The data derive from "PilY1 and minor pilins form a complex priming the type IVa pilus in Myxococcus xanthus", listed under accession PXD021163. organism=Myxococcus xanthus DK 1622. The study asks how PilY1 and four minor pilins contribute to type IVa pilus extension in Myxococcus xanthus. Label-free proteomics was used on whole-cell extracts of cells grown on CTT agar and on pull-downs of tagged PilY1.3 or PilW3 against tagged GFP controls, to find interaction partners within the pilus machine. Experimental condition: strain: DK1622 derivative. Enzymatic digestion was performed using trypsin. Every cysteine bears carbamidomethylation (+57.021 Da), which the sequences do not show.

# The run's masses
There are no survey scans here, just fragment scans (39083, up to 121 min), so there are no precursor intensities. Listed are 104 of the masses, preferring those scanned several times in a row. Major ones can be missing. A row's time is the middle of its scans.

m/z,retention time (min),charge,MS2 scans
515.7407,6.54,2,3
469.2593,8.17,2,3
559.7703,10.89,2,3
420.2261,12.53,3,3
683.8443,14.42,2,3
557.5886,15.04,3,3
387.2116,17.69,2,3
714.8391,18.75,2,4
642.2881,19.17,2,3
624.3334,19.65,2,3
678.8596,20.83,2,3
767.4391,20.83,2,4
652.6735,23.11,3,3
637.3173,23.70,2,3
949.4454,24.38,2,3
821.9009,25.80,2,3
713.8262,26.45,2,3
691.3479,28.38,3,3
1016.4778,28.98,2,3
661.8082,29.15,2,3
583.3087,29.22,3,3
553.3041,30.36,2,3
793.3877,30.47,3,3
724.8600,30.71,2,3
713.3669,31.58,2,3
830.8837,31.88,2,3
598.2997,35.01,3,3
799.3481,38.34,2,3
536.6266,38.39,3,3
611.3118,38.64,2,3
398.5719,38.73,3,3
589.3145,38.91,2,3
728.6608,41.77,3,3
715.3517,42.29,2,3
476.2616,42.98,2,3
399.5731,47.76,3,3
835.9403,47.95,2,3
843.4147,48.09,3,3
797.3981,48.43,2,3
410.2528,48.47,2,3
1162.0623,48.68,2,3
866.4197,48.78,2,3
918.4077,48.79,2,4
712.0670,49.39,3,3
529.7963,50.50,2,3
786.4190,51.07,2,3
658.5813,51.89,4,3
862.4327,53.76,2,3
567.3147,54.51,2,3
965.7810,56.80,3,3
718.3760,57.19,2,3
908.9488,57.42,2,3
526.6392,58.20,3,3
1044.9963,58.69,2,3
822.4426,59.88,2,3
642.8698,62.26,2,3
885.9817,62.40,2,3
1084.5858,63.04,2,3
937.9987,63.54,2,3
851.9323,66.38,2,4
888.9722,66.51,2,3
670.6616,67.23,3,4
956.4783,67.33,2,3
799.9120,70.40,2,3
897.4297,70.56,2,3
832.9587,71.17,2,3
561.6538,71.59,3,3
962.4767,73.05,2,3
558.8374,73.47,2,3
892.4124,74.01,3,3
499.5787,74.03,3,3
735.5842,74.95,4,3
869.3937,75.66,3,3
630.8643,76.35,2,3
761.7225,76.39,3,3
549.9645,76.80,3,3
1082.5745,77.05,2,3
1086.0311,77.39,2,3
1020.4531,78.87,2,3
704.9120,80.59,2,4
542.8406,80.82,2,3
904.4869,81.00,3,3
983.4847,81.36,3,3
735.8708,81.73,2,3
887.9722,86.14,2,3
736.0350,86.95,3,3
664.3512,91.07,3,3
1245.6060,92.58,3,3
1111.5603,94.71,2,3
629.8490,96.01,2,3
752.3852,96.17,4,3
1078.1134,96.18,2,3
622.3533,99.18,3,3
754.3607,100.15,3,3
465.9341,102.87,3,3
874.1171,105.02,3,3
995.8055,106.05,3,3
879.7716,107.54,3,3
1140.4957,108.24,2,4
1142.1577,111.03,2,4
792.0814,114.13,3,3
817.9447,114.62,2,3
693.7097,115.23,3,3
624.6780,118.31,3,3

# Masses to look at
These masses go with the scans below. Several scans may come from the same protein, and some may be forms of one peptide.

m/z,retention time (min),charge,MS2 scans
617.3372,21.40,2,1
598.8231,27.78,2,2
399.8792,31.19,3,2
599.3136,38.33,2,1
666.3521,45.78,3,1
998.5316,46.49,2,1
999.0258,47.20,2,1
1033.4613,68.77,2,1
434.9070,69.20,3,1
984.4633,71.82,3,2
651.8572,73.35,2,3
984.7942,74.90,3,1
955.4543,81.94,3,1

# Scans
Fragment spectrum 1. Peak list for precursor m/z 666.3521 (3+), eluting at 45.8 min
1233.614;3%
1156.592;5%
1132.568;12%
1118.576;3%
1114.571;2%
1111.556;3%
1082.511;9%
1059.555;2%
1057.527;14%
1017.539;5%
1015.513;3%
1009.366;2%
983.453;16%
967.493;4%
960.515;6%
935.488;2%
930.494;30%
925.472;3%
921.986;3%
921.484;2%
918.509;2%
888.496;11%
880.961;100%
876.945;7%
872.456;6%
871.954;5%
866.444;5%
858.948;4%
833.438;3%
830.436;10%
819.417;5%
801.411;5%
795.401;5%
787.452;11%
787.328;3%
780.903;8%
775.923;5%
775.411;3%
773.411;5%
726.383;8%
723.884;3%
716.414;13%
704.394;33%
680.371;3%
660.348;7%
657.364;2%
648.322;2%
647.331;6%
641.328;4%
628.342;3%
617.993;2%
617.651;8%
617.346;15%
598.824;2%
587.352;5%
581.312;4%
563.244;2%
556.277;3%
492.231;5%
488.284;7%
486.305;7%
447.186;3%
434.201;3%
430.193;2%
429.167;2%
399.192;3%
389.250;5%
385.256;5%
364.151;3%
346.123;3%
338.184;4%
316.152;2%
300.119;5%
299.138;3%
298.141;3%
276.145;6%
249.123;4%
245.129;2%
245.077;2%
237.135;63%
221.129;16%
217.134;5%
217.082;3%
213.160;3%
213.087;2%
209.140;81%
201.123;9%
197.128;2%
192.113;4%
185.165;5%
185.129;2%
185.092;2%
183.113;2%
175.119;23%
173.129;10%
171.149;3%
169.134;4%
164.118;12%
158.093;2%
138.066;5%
Labelled peaks: 175.119 (y1); 389.250 (y3); 704.394 (y6); 819.417 (y7); 723.884 (y13++); 780.903 (y14++); 830.436 (y15++); 880.961 (y16++); 930.494 (y17++); 237.135 (b2); 338.184 (b3); 866.444 (b8); 647.331 (b12++); 158.093 (y1-NH3); 801.411 (y7-H2O); 1015.513 (y9-NH3); 657.364 (y12-H2O++); 871.954 (y16-H2O++); 921.484 (y17-H2O++); 921.986 (y17-NH3++); 209.140 (a2); 660.348 (p-H2O+++); 173.129 (internal VT-CO); 183.113 (internal VT-H2O); 201.123 (internal VT); 217.082 (internal SE); 298.141 (internal DLS-H2O); 316.152 (internal DLS); 430.193 (internal TVND); 872.456 (y16-H2O++ 13C)
Possible peptides:
1. HVTVNDLSVGRN(+0.98)VSETIR, high, 99%

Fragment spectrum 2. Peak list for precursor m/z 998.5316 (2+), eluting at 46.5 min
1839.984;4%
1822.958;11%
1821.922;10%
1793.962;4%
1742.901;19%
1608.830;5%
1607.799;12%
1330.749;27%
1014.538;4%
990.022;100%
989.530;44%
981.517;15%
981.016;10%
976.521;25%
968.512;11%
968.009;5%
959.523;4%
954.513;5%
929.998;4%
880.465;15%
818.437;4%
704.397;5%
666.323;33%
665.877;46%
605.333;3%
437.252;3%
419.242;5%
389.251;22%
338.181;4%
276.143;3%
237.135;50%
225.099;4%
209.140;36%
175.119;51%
Relative to scan 1, the neutral mass is about 0.99 Da lighter. Shared peaks include that scan's b2, b3, y1, y3 and y6. Moved by the same mass, divided by the ion's charge: scan 1's y7 to 818.437, y16++ to 880.465, y17++ to 929.998.
Labelled peaks: 175.119 (y1); 389.251 (y3); 605.333 (y5); 704.397 (y6); 818.437 (y7); 1330.749 (y12); 665.877 (y12++); 880.465 (y16++); 929.998 (y17++); 237.135 (b2); 338.181 (b3); 437.252 (b4); 666.323 (b6); 1607.799 (b15); 1821.922 (b17); 1014.538 (y9-NH3); 1742.901 (y16-NH3); 419.242 (b4-H2O); 209.140 (a2); 1793.962 (a17); 989.530 (p-H2O++); 990.022 (p-NH3++)
Possible peptides:
1. HVTVNDLSVGRNVSETIR, high, 99%

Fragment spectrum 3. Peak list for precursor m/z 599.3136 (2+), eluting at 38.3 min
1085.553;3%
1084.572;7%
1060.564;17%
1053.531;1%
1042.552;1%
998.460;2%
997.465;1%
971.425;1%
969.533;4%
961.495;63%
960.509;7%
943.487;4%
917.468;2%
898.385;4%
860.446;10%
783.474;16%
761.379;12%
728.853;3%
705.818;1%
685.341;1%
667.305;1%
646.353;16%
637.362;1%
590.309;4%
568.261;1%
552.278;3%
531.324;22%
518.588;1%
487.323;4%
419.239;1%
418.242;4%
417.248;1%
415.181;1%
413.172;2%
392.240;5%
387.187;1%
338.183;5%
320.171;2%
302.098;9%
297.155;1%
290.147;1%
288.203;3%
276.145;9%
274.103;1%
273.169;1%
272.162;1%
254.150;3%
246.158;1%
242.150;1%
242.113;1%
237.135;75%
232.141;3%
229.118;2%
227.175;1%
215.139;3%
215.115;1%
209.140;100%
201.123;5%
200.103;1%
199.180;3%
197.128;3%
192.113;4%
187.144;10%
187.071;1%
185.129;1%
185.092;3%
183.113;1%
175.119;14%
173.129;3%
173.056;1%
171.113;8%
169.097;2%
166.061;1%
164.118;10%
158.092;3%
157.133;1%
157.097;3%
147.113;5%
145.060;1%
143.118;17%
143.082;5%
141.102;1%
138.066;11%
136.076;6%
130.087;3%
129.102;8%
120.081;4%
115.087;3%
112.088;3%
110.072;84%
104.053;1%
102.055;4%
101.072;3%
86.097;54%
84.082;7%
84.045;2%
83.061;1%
Relative to scan 1, the neutral mass is about 799.42 Da lighter. Recurring here: scan 1's b2, b3 and y1.
Labelled peaks: 175.119 (y1); 232.141 (y2); 418.242 (y4); 531.324 (y5); 646.353 (y6); 761.379 (y7); 860.446 (y8); 961.495 (y9); 1060.564 (y10); 237.135 (b2); 338.183 (b3); 552.278 (b5); 667.305 (b6); 158.092 (y1-NH3); 215.115 (y2-NH3); 943.487 (y9-H2O); 1042.552 (y10-H2O); 320.171 (b3-H2O); 419.239 (b4-H2O); 209.140 (a2); 590.309 (p-H2O++); 129.102 (internal VG-CO); 157.097 (internal VG); 173.129 (internal VT-CO); 183.113 (internal VT-H2O); 201.123 (internal VT); 229.118 (internal DL); 86.097 (L/I immonium); 110.072 (H immonium); 112.088 (R-NH3 immonium)
Possible peptides:
1. HVTVN(+0.98)DLSVGR, high, 99%

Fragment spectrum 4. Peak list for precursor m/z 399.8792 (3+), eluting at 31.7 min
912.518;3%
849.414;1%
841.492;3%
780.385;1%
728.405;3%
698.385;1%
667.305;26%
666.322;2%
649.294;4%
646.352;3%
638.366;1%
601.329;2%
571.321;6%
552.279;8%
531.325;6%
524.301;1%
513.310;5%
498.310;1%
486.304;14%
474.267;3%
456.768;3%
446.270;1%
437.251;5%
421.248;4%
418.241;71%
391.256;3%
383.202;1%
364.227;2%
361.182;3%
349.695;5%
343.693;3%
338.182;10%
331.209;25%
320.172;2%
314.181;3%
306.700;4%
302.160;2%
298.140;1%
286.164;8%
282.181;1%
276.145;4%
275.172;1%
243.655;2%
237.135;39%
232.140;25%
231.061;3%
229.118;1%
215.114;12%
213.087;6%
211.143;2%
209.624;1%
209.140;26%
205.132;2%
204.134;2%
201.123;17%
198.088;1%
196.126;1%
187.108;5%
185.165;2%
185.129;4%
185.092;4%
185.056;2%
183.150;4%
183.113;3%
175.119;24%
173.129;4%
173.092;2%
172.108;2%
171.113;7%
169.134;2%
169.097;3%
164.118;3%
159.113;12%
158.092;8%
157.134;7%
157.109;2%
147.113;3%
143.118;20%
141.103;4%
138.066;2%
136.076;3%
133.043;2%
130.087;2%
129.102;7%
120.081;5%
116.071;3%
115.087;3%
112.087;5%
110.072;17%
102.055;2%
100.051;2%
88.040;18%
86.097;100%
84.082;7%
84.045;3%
Same neutral mass as scan 3, at another charge, but 7 min earlier. Shared peaks include scan 3's b3, b5, b6, y1, y2, y4, y5 and y6.
Labelled peaks: 175.119 (y1); 232.140 (y2); 331.209 (y3); 418.241 (y4); 209.624 (y4++); 531.325 (y5); 646.352 (y6); 237.135 (b2); 338.182 (b3); 437.251 (b4); 552.279 (b5); 667.305 (b6); 780.385 (b7); 157.109 (y1-H2O); 158.092 (y1-NH3); 215.114 (y2-NH3); 314.181 (y3-NH3); 513.310 (y5-H2O); 320.172 (b3-H2O); 649.294 (b6-H2O); 849.414 (b8-H2O); 209.140 (a2); 159.113 (internal SV-CO); 169.097 (internal SV-H2O); 173.129 (internal VT-CO); 183.113 (internal VT-H2O); 187.108 (internal SV); 201.123 (internal VT); 229.118 (internal DL); 231.061 (internal N(+0.98)D); 86.097 (L/I immonium); 88.040 (D immonium); 110.072 (H immonium); 112.087 (R-NH3 immonium)
Possible peptides:
1. HVTVN(+0.98)DLSVGR, high, 99%

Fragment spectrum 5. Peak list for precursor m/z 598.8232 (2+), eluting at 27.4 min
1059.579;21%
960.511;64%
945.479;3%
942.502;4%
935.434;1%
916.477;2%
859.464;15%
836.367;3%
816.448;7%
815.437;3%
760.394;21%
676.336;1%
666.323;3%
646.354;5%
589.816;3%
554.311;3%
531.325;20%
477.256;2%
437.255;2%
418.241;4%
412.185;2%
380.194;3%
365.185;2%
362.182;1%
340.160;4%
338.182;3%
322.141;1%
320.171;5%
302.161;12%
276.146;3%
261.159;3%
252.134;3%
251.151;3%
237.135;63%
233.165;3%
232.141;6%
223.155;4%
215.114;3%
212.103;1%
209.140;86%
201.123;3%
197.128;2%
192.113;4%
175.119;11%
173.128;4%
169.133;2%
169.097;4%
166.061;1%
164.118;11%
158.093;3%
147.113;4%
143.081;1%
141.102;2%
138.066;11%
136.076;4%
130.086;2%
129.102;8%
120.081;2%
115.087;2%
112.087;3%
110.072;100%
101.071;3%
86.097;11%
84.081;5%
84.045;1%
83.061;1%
Against scan 3, the neutral mass is about 0.98 Da lighter. The peaks in common include scan 3's b2, b3, y1, y2, y4, y5 and y6. Shifted by that mass: scan 3's b6 to 666.323, y7 to 760.394, y8 to 859.464, y9 to 960.511, y10 to 1059.579.
Labelled peaks: 175.119 (y1); 232.141 (y2); 418.241 (y4); 531.325 (y5); 646.354 (y6); 760.394 (y7); 859.464 (y8); 960.511 (y9); 1059.579 (y10); 237.135 (b2); 338.182 (b3); 437.255 (b4); 666.323 (b6); 158.093 (y1-NH3); 215.114 (y2-NH3); 942.502 (y9-H2O); 320.171 (b3-H2O); 209.140 (a2); 589.816 (p-H2O++); 173.128 (internal VT-CO); 201.123 (internal VT); 86.097 (L/I immonium); 110.072 (H immonium); 112.087 (R-NH3 immonium)
Possible peptides:
1. HVTVNDLSVGR, high, 99%

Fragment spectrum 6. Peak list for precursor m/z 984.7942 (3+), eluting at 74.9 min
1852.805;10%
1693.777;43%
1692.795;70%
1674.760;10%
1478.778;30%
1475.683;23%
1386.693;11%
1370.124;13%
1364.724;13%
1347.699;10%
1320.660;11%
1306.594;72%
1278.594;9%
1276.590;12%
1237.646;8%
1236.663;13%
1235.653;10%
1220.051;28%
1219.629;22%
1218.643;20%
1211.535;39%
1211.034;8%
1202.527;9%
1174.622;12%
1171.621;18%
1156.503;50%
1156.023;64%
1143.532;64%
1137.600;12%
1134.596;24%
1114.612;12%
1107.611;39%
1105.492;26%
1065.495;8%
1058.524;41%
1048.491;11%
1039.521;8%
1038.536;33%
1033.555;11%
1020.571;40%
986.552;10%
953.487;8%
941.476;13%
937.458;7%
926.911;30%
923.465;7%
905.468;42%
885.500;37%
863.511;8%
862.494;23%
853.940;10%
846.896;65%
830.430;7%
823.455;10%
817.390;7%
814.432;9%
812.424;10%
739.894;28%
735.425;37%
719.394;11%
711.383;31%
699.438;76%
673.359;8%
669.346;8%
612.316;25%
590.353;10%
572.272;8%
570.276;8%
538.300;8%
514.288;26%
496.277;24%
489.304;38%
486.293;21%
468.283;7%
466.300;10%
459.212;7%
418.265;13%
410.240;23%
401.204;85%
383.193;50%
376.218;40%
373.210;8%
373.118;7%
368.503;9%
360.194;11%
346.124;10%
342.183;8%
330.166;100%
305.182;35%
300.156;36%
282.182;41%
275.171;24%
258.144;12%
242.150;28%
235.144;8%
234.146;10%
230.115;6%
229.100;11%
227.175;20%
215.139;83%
Labelled peaks: 275.171 (y2); 376.218 (y3); 489.304 (y4); 590.353 (y5); 719.394 (y6); 360.194 (y6++); 905.468 (y8); 1033.555 (y9); 1134.596 (y10); 1320.660 (y11); 1692.795 (y14); 846.896 (y14++); 1852.805 (y15); 926.911 (y15++); 1105.492 (y18++); 1156.023 (y19++); 1220.051 (y20++); 1276.590 (y21++); 215.139 (b2); 330.166 (b3); 401.204 (b4); 514.288 (b5); 258.144 (y2-NH3); 830.430 (y7-H2O); 1674.760 (y14-H2O); 1211.034 (y20-H2O++); 1211.535 (y20-NH3++); 383.193 (b4-H2O); 496.277 (b5-H2O); 373.210 (a4); 486.293 (a5); 230.115 (internal QT); 242.150 (internal LQ); 300.156 (internal LDA); 346.124 (internal TDE); 373.118 (internal PCN(+0.98)); 459.212 (internal TDEL)
Possible peptides:
1. TLDALQTDELCPCN(+0.98)WTKGEETLTQK, fairly high, 95%

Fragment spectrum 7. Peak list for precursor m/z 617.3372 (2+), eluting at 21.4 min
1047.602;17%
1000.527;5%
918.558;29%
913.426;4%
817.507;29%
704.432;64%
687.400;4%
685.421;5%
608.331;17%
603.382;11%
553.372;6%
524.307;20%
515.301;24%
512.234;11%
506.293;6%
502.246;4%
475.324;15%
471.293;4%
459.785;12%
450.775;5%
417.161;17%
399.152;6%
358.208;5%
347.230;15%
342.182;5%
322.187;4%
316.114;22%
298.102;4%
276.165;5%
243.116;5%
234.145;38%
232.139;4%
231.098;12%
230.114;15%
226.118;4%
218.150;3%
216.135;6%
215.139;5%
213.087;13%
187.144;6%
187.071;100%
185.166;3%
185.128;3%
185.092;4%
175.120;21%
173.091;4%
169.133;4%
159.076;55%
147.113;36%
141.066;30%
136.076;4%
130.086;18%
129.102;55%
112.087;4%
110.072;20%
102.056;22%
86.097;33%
Labelled peaks: 147.113 (y1); 234.145 (y2); 347.230 (y3); 475.324 (y4); 603.382 (y5); 704.432 (y6); 817.507 (y7); 918.558 (y8); 459.785 (y8++); 1047.602 (y9); 524.307 (y9++); 187.071 (b2); 316.114 (b3); 417.161 (b4); 1000.527 (b9); 129.102 (y1-H2O); 130.086 (y1-NH3); 216.135 (y2-H2O); 687.400 (y6-NH3); 450.775 (y8-H2O++); 515.301 (y9-H2O++); 298.102 (b3-H2O); 399.152 (b4-H2O); 512.234 (b5-H2O); 159.076 (a2); 608.331 (p-H2O++); 187.144 (internal TL-CO); 213.087 (internal ET-H2O); 215.139 (internal TL); 230.114 (internal TQ); 231.098 (internal ET); 358.208 (internal TQK); 471.293 (internal LTQK); 86.097 (L/I immonium); 102.056 (E immonium)
Possible peptides:
1. GEETLTQKLSK, high, 99%

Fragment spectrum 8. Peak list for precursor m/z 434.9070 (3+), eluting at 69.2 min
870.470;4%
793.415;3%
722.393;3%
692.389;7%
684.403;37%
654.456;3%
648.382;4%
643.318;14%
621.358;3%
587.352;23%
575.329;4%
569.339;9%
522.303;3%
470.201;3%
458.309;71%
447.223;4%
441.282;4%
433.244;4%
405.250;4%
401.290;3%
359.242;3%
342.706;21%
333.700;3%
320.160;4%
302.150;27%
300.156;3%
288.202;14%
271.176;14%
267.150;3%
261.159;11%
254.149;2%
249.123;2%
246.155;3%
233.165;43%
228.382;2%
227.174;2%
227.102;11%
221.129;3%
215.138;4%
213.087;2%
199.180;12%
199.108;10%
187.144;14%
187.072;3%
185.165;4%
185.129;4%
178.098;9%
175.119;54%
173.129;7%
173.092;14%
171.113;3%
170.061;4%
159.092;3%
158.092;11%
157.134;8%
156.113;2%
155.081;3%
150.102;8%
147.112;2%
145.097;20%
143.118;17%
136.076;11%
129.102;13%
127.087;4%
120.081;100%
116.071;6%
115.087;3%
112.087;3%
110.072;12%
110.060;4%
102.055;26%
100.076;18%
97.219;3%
Labelled peaks: 175.119 (y1); 288.202 (y2); 401.290 (y3); 458.309 (y4); 587.352 (y5); 684.403 (y6); 342.706 (y6++); 870.470 (y8); 173.092 (b2); 320.160 (b3); 433.244 (b4); 158.092 (y1-NH3); 271.176 (y2-NH3); 441.282 (y4-NH3); 569.339 (y5-H2O); 333.700 (y6-H2O++); 155.081 (b2-H2O); 302.150 (b3-H2O); 145.097 (a2); 405.250 (a4); 143.118 (internal GI-CO); 157.134 (internal IA-CO); 171.113 (internal GI); 185.129 (internal IA); 187.072 (internal AD); 199.108 (internal PE-CO); 199.180 (internal II-CO); 213.087 (internal DP); 221.129 (internal TF-CO); 227.102 (internal PE); 227.174 (internal II); 233.165 (internal FI-CO); 249.123 (internal TF); 261.159 (internal FI); 300.156 (internal IAD); 447.223 (internal FIAD); 102.055 (E immonium); 112.087 (R-NH3 immonium); 120.081 (F immonium)
Possible peptides:
1. ATFIADPEGIIR, high, 99%

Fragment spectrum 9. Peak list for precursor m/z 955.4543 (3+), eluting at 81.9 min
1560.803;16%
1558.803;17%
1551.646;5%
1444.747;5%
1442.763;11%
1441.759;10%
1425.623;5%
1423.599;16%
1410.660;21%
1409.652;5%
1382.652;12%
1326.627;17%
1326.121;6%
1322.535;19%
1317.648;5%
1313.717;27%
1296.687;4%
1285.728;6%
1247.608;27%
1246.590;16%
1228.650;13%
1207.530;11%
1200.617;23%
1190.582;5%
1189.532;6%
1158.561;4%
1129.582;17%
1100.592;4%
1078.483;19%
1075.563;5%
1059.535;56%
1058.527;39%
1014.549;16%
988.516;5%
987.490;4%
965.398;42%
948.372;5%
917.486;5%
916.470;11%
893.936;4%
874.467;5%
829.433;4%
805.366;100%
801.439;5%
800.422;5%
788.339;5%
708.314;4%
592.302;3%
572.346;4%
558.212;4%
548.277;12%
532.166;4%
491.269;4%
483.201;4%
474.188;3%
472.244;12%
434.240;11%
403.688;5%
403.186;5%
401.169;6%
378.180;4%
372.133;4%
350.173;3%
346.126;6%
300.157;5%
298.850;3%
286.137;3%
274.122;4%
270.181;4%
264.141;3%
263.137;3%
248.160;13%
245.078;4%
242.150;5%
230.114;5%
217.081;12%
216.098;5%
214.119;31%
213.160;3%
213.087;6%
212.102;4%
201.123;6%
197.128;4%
Labelled peaks: 248.160 (y2); 434.240 (y3); 548.277 (y4); 708.314 (y5); 805.366 (y6); 403.186 (y6++); 965.398 (y7); 483.201 (y7++); 1078.483 (y8); 1207.530 (y9); 1322.535 (y10); 1423.599 (y11); 1551.646 (y12); 1326.121 (y22++); 214.119 (b2); 800.422 (b7); 1014.549 (b9); 1129.582 (b10); 1200.617 (b11); 1313.717 (b12); 1441.759 (b13); 829.433 (b15++); 893.936 (b16++); 788.339 (y6-NH3); 948.372 (y7-NH3); 474.188 (y7-H2O++); 1189.532 (y9-H2O); 1158.561 (y19-H2O++); 592.302 (b11-NH3++); 1296.687 (b12-NH3); 212.102 (internal QT-H2O); 217.081 (internal SE); 230.114 (internal QT); 242.150 (internal LQ); 245.078 (internal DE); 274.122 (internal LC); 300.157 (internal LDA); 346.126 (internal TDE); 372.133 (internal PCN); 532.166 (internal CPCN); 558.212 (internal PCNW); 1326.627 (y22++ 13C); 1442.763 (b13 13C)
Possible peptides:
1. NVSETIRTLDALQTDELCPCNWTK, high, 99%

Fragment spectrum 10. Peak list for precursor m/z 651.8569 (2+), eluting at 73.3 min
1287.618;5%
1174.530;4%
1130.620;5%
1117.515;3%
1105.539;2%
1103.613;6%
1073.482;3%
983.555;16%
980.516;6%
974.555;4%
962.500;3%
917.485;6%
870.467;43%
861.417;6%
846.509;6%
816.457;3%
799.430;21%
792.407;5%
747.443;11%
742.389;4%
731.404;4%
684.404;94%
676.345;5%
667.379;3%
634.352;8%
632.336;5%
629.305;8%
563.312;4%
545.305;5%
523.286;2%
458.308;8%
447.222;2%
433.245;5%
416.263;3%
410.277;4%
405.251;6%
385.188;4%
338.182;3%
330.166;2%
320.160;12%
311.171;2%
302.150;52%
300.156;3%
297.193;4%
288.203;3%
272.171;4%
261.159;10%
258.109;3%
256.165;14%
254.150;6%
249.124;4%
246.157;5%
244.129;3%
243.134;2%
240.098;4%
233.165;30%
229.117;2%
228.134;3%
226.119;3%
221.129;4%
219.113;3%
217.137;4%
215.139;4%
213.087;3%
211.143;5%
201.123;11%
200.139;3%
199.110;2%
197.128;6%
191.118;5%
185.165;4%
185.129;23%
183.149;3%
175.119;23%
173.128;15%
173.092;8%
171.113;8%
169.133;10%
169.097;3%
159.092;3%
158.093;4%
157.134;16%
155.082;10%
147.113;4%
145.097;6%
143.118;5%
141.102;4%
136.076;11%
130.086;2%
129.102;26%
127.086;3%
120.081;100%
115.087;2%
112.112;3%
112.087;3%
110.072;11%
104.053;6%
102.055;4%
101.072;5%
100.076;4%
Same neutral mass as scan 8, at another charge, but 4 min later. Recurring here: that scan's b2, b3, b4, y1, y2, y4, y6 and y8.
Labelled peaks: 175.119 (y1); 288.203 (y2); 458.308 (y4); 684.404 (y6); 799.430 (y7); 870.467 (y8); 983.555 (y9); 1130.620 (y10); 173.092 (b2); 320.160 (b3); 433.245 (b4); 158.093 (y1-NH3); 667.379 (y6-NH3); 155.082 (b2-H2O); 302.150 (b3-H2O); 145.097 (a2); 405.251 (a4); 143.118 (internal GI-CO); 157.134 (internal IA-CO); 171.113 (internal GI); 185.129 (internal IA); 213.087 (internal DP); 221.129 (internal TF-CO); 233.165 (internal FI-CO); 249.124 (internal TF); 261.159 (internal FI); 300.156 (internal IAD); 447.222 (internal FIAD); 102.055 (E immonium); 112.087 (R-NH3 immonium); 120.081 (F immonium)
Possible peptides:
1. ATFIADPEGIIR, high, 99%

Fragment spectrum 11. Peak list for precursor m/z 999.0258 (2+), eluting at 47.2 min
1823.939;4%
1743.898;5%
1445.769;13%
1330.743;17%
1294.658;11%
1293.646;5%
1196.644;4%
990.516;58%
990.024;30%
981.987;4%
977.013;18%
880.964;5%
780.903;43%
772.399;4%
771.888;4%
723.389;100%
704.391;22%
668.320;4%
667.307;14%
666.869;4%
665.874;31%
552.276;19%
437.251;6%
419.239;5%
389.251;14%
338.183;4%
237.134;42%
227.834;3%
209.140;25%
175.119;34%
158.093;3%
Same neutral mass as scan 1, at another charge. A modification may sit on another residue here, which would move the fragments between the two sites. Recurring here: scan 1's b2, b3, y1, y3, y6, y14++ and y16++.
Labelled peaks: 175.119 (y1); 389.251 (y3); 704.391 (y6); 1330.743 (y12); 665.874 (y12++); 1445.769 (y13); 723.389 (y13++); 780.903 (y14++); 880.964 (y16++); 237.134 (b2); 338.183 (b3); 437.251 (b4); 552.276 (b5); 667.307 (b6); 1293.646 (b12); 158.093 (y1-NH3); 1743.898 (y16-NH3); 419.239 (b4-H2O); 209.140 (a2); 990.024 (p-H2O++); 990.516 (p-NH3++)
Possible peptides:
1. HVTVN(+0.98)DLSVGRNVSETIR, fairly high, 90%

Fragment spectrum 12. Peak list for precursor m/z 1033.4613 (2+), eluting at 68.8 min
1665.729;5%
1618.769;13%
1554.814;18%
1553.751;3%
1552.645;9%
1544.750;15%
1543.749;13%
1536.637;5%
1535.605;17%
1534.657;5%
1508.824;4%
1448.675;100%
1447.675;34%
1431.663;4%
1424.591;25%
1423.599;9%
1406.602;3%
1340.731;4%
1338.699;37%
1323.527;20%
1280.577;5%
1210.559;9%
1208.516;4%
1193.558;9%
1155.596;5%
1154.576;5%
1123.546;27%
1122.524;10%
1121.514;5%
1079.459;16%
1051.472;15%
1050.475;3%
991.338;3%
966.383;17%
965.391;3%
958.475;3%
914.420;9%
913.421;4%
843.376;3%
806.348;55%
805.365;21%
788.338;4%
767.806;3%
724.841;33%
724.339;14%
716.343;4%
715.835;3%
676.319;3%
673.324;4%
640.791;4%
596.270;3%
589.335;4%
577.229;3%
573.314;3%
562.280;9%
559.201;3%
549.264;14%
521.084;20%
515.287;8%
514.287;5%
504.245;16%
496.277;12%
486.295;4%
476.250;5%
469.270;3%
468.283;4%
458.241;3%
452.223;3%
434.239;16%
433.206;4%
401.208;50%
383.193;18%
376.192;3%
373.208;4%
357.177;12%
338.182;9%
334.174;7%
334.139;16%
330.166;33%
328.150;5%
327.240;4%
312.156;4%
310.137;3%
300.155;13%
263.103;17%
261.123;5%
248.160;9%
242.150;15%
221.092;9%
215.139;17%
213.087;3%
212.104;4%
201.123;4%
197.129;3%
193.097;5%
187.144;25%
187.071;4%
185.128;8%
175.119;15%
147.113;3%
Relative to scan 6, this peptide measures about 886.45 Da lighter. Shared peaks include that scan's b2, b3, b4 and b5. Moved by the same mass: scan 6's y14 to 806.348 (y6 here).
Labelled peaks: 147.113 (y1); 248.160 (y2); 434.239 (y3); 549.264 (y4); 806.348 (y6); 966.383 (y7); 1079.459 (y8); 1208.516 (y9); 1323.527 (y10); 1424.591 (y11); 1552.645 (y12); 1665.729 (y13); 215.139 (b2); 330.166 (b3); 401.208 (b4); 514.287 (b5); 788.338 (y6-H2O); 1535.605 (y12-NH3); 197.129 (b2-H2O); 312.156 (b3-H2O); 383.193 (b4-H2O); 496.277 (b5-H2O); 187.144 (a2); 373.208 (a4); 486.295 (a5); 300.155 (internal LDA); 559.201 (internal PCN(+0.98)W)
Possible peptides:
1. TLDALQTDELCPCN(+0.98)WTK, high, 99%

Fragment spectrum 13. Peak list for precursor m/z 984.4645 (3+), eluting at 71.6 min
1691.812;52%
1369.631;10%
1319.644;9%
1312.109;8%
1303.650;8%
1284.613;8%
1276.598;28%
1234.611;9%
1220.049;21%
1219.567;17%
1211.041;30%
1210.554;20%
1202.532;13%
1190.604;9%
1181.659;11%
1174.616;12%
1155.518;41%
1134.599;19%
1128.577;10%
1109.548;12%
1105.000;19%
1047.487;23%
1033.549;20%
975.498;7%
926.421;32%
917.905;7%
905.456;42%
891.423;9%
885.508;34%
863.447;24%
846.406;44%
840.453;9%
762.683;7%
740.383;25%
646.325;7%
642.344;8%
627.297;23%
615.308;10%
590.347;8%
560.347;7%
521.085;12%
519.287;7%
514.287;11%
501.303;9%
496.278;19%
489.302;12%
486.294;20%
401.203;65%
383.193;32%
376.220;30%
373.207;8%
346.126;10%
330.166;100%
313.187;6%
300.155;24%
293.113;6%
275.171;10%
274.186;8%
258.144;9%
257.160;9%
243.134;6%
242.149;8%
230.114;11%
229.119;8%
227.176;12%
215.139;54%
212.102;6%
Against scan 6, this peptide measures about 0.99 Da lighter. Recurring here: that scan's b5, y2, y3, y4, y5, y8, y9 and y10. Shifted by that mass, divided by the ion's charge: scan 6's y14 to 1691.812, y14++ to 846.406, y15++ to 926.421, y18++ to 1105.000, y19++ to 1155.518.
Labelled peaks: 275.171 (y2); 376.220 (y3); 489.302 (y4); 590.347 (y5); 905.456 (y8); 1033.549 (y9); 1134.599 (y10); 1691.812 (y14); 846.406 (y14++); 926.421 (y15++); 1047.487 (y17++); 1105.000 (y18++); 1155.518 (y19++); 215.139 (b2); 330.166 (b3); 401.203 (b4); 514.287 (b5); 642.344 (b6); 257.160 (y2-H2O); 258.144 (y2-NH3); 1303.650 (y11-NH3); 917.905 (y15-NH3++); 1210.554 (y20-H2O++); 1211.041 (y20-NH3++); 383.193 (b4-H2O); 496.278 (b5-H2O); 373.207 (a4); 486.294 (a5); 212.102 (internal QT-H2O); 229.119 (internal LD); 230.114 (internal QT); 242.149 (internal LQ); 243.134 (internal EL); 300.155 (internal LDA); 313.187 (internal ALQ); 346.126 (internal TDE)
Possible peptides:
1. TLDALQTDELCPCNWTKGEETLTQK, high, 99%

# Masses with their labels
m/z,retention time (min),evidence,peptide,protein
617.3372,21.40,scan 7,GEETLTQKLSK,ahpC
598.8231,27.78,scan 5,HVTVNDLSVGR,ahpC
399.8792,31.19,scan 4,HVTVN(+0.98)DLSVGR,ahpC
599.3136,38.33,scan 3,HVTVN(+0.98)DLSVGR,ahpC
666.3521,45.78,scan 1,HVTVNDLSVGRN(+0.98)VSETIR,ahpC
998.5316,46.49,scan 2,HVTVNDLSVGRNVSETIR,ahpC
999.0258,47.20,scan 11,HVTVN(+0.98)DLSVGRNVSETIR,ahpC
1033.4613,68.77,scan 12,TLDALQTDELCPCN(+0.98)WTK,ahpC
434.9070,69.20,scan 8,ATFIADPEGIIR,ahpC
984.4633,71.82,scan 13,TLDALQTDELCPCNWTKGEETLTQK,ahpC
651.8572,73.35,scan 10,ATFIADPEGIIR,ahpC
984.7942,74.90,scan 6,TLDALQTDELCPCN(+0.98)WTKGEETLTQK,ahpC
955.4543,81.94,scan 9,NVSETIRTLDALQTDELCPCNWTK,ahpC

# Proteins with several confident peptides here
- Scans 1, 2, 3, 4, 5, 6, 7, 8, 9, 10, 11, 12 and 13: 7 peptides of Alkyl hydroperoxide reductase C (ahpC, Q1DC07). These scans cover residues 125-182 of its 184 residues.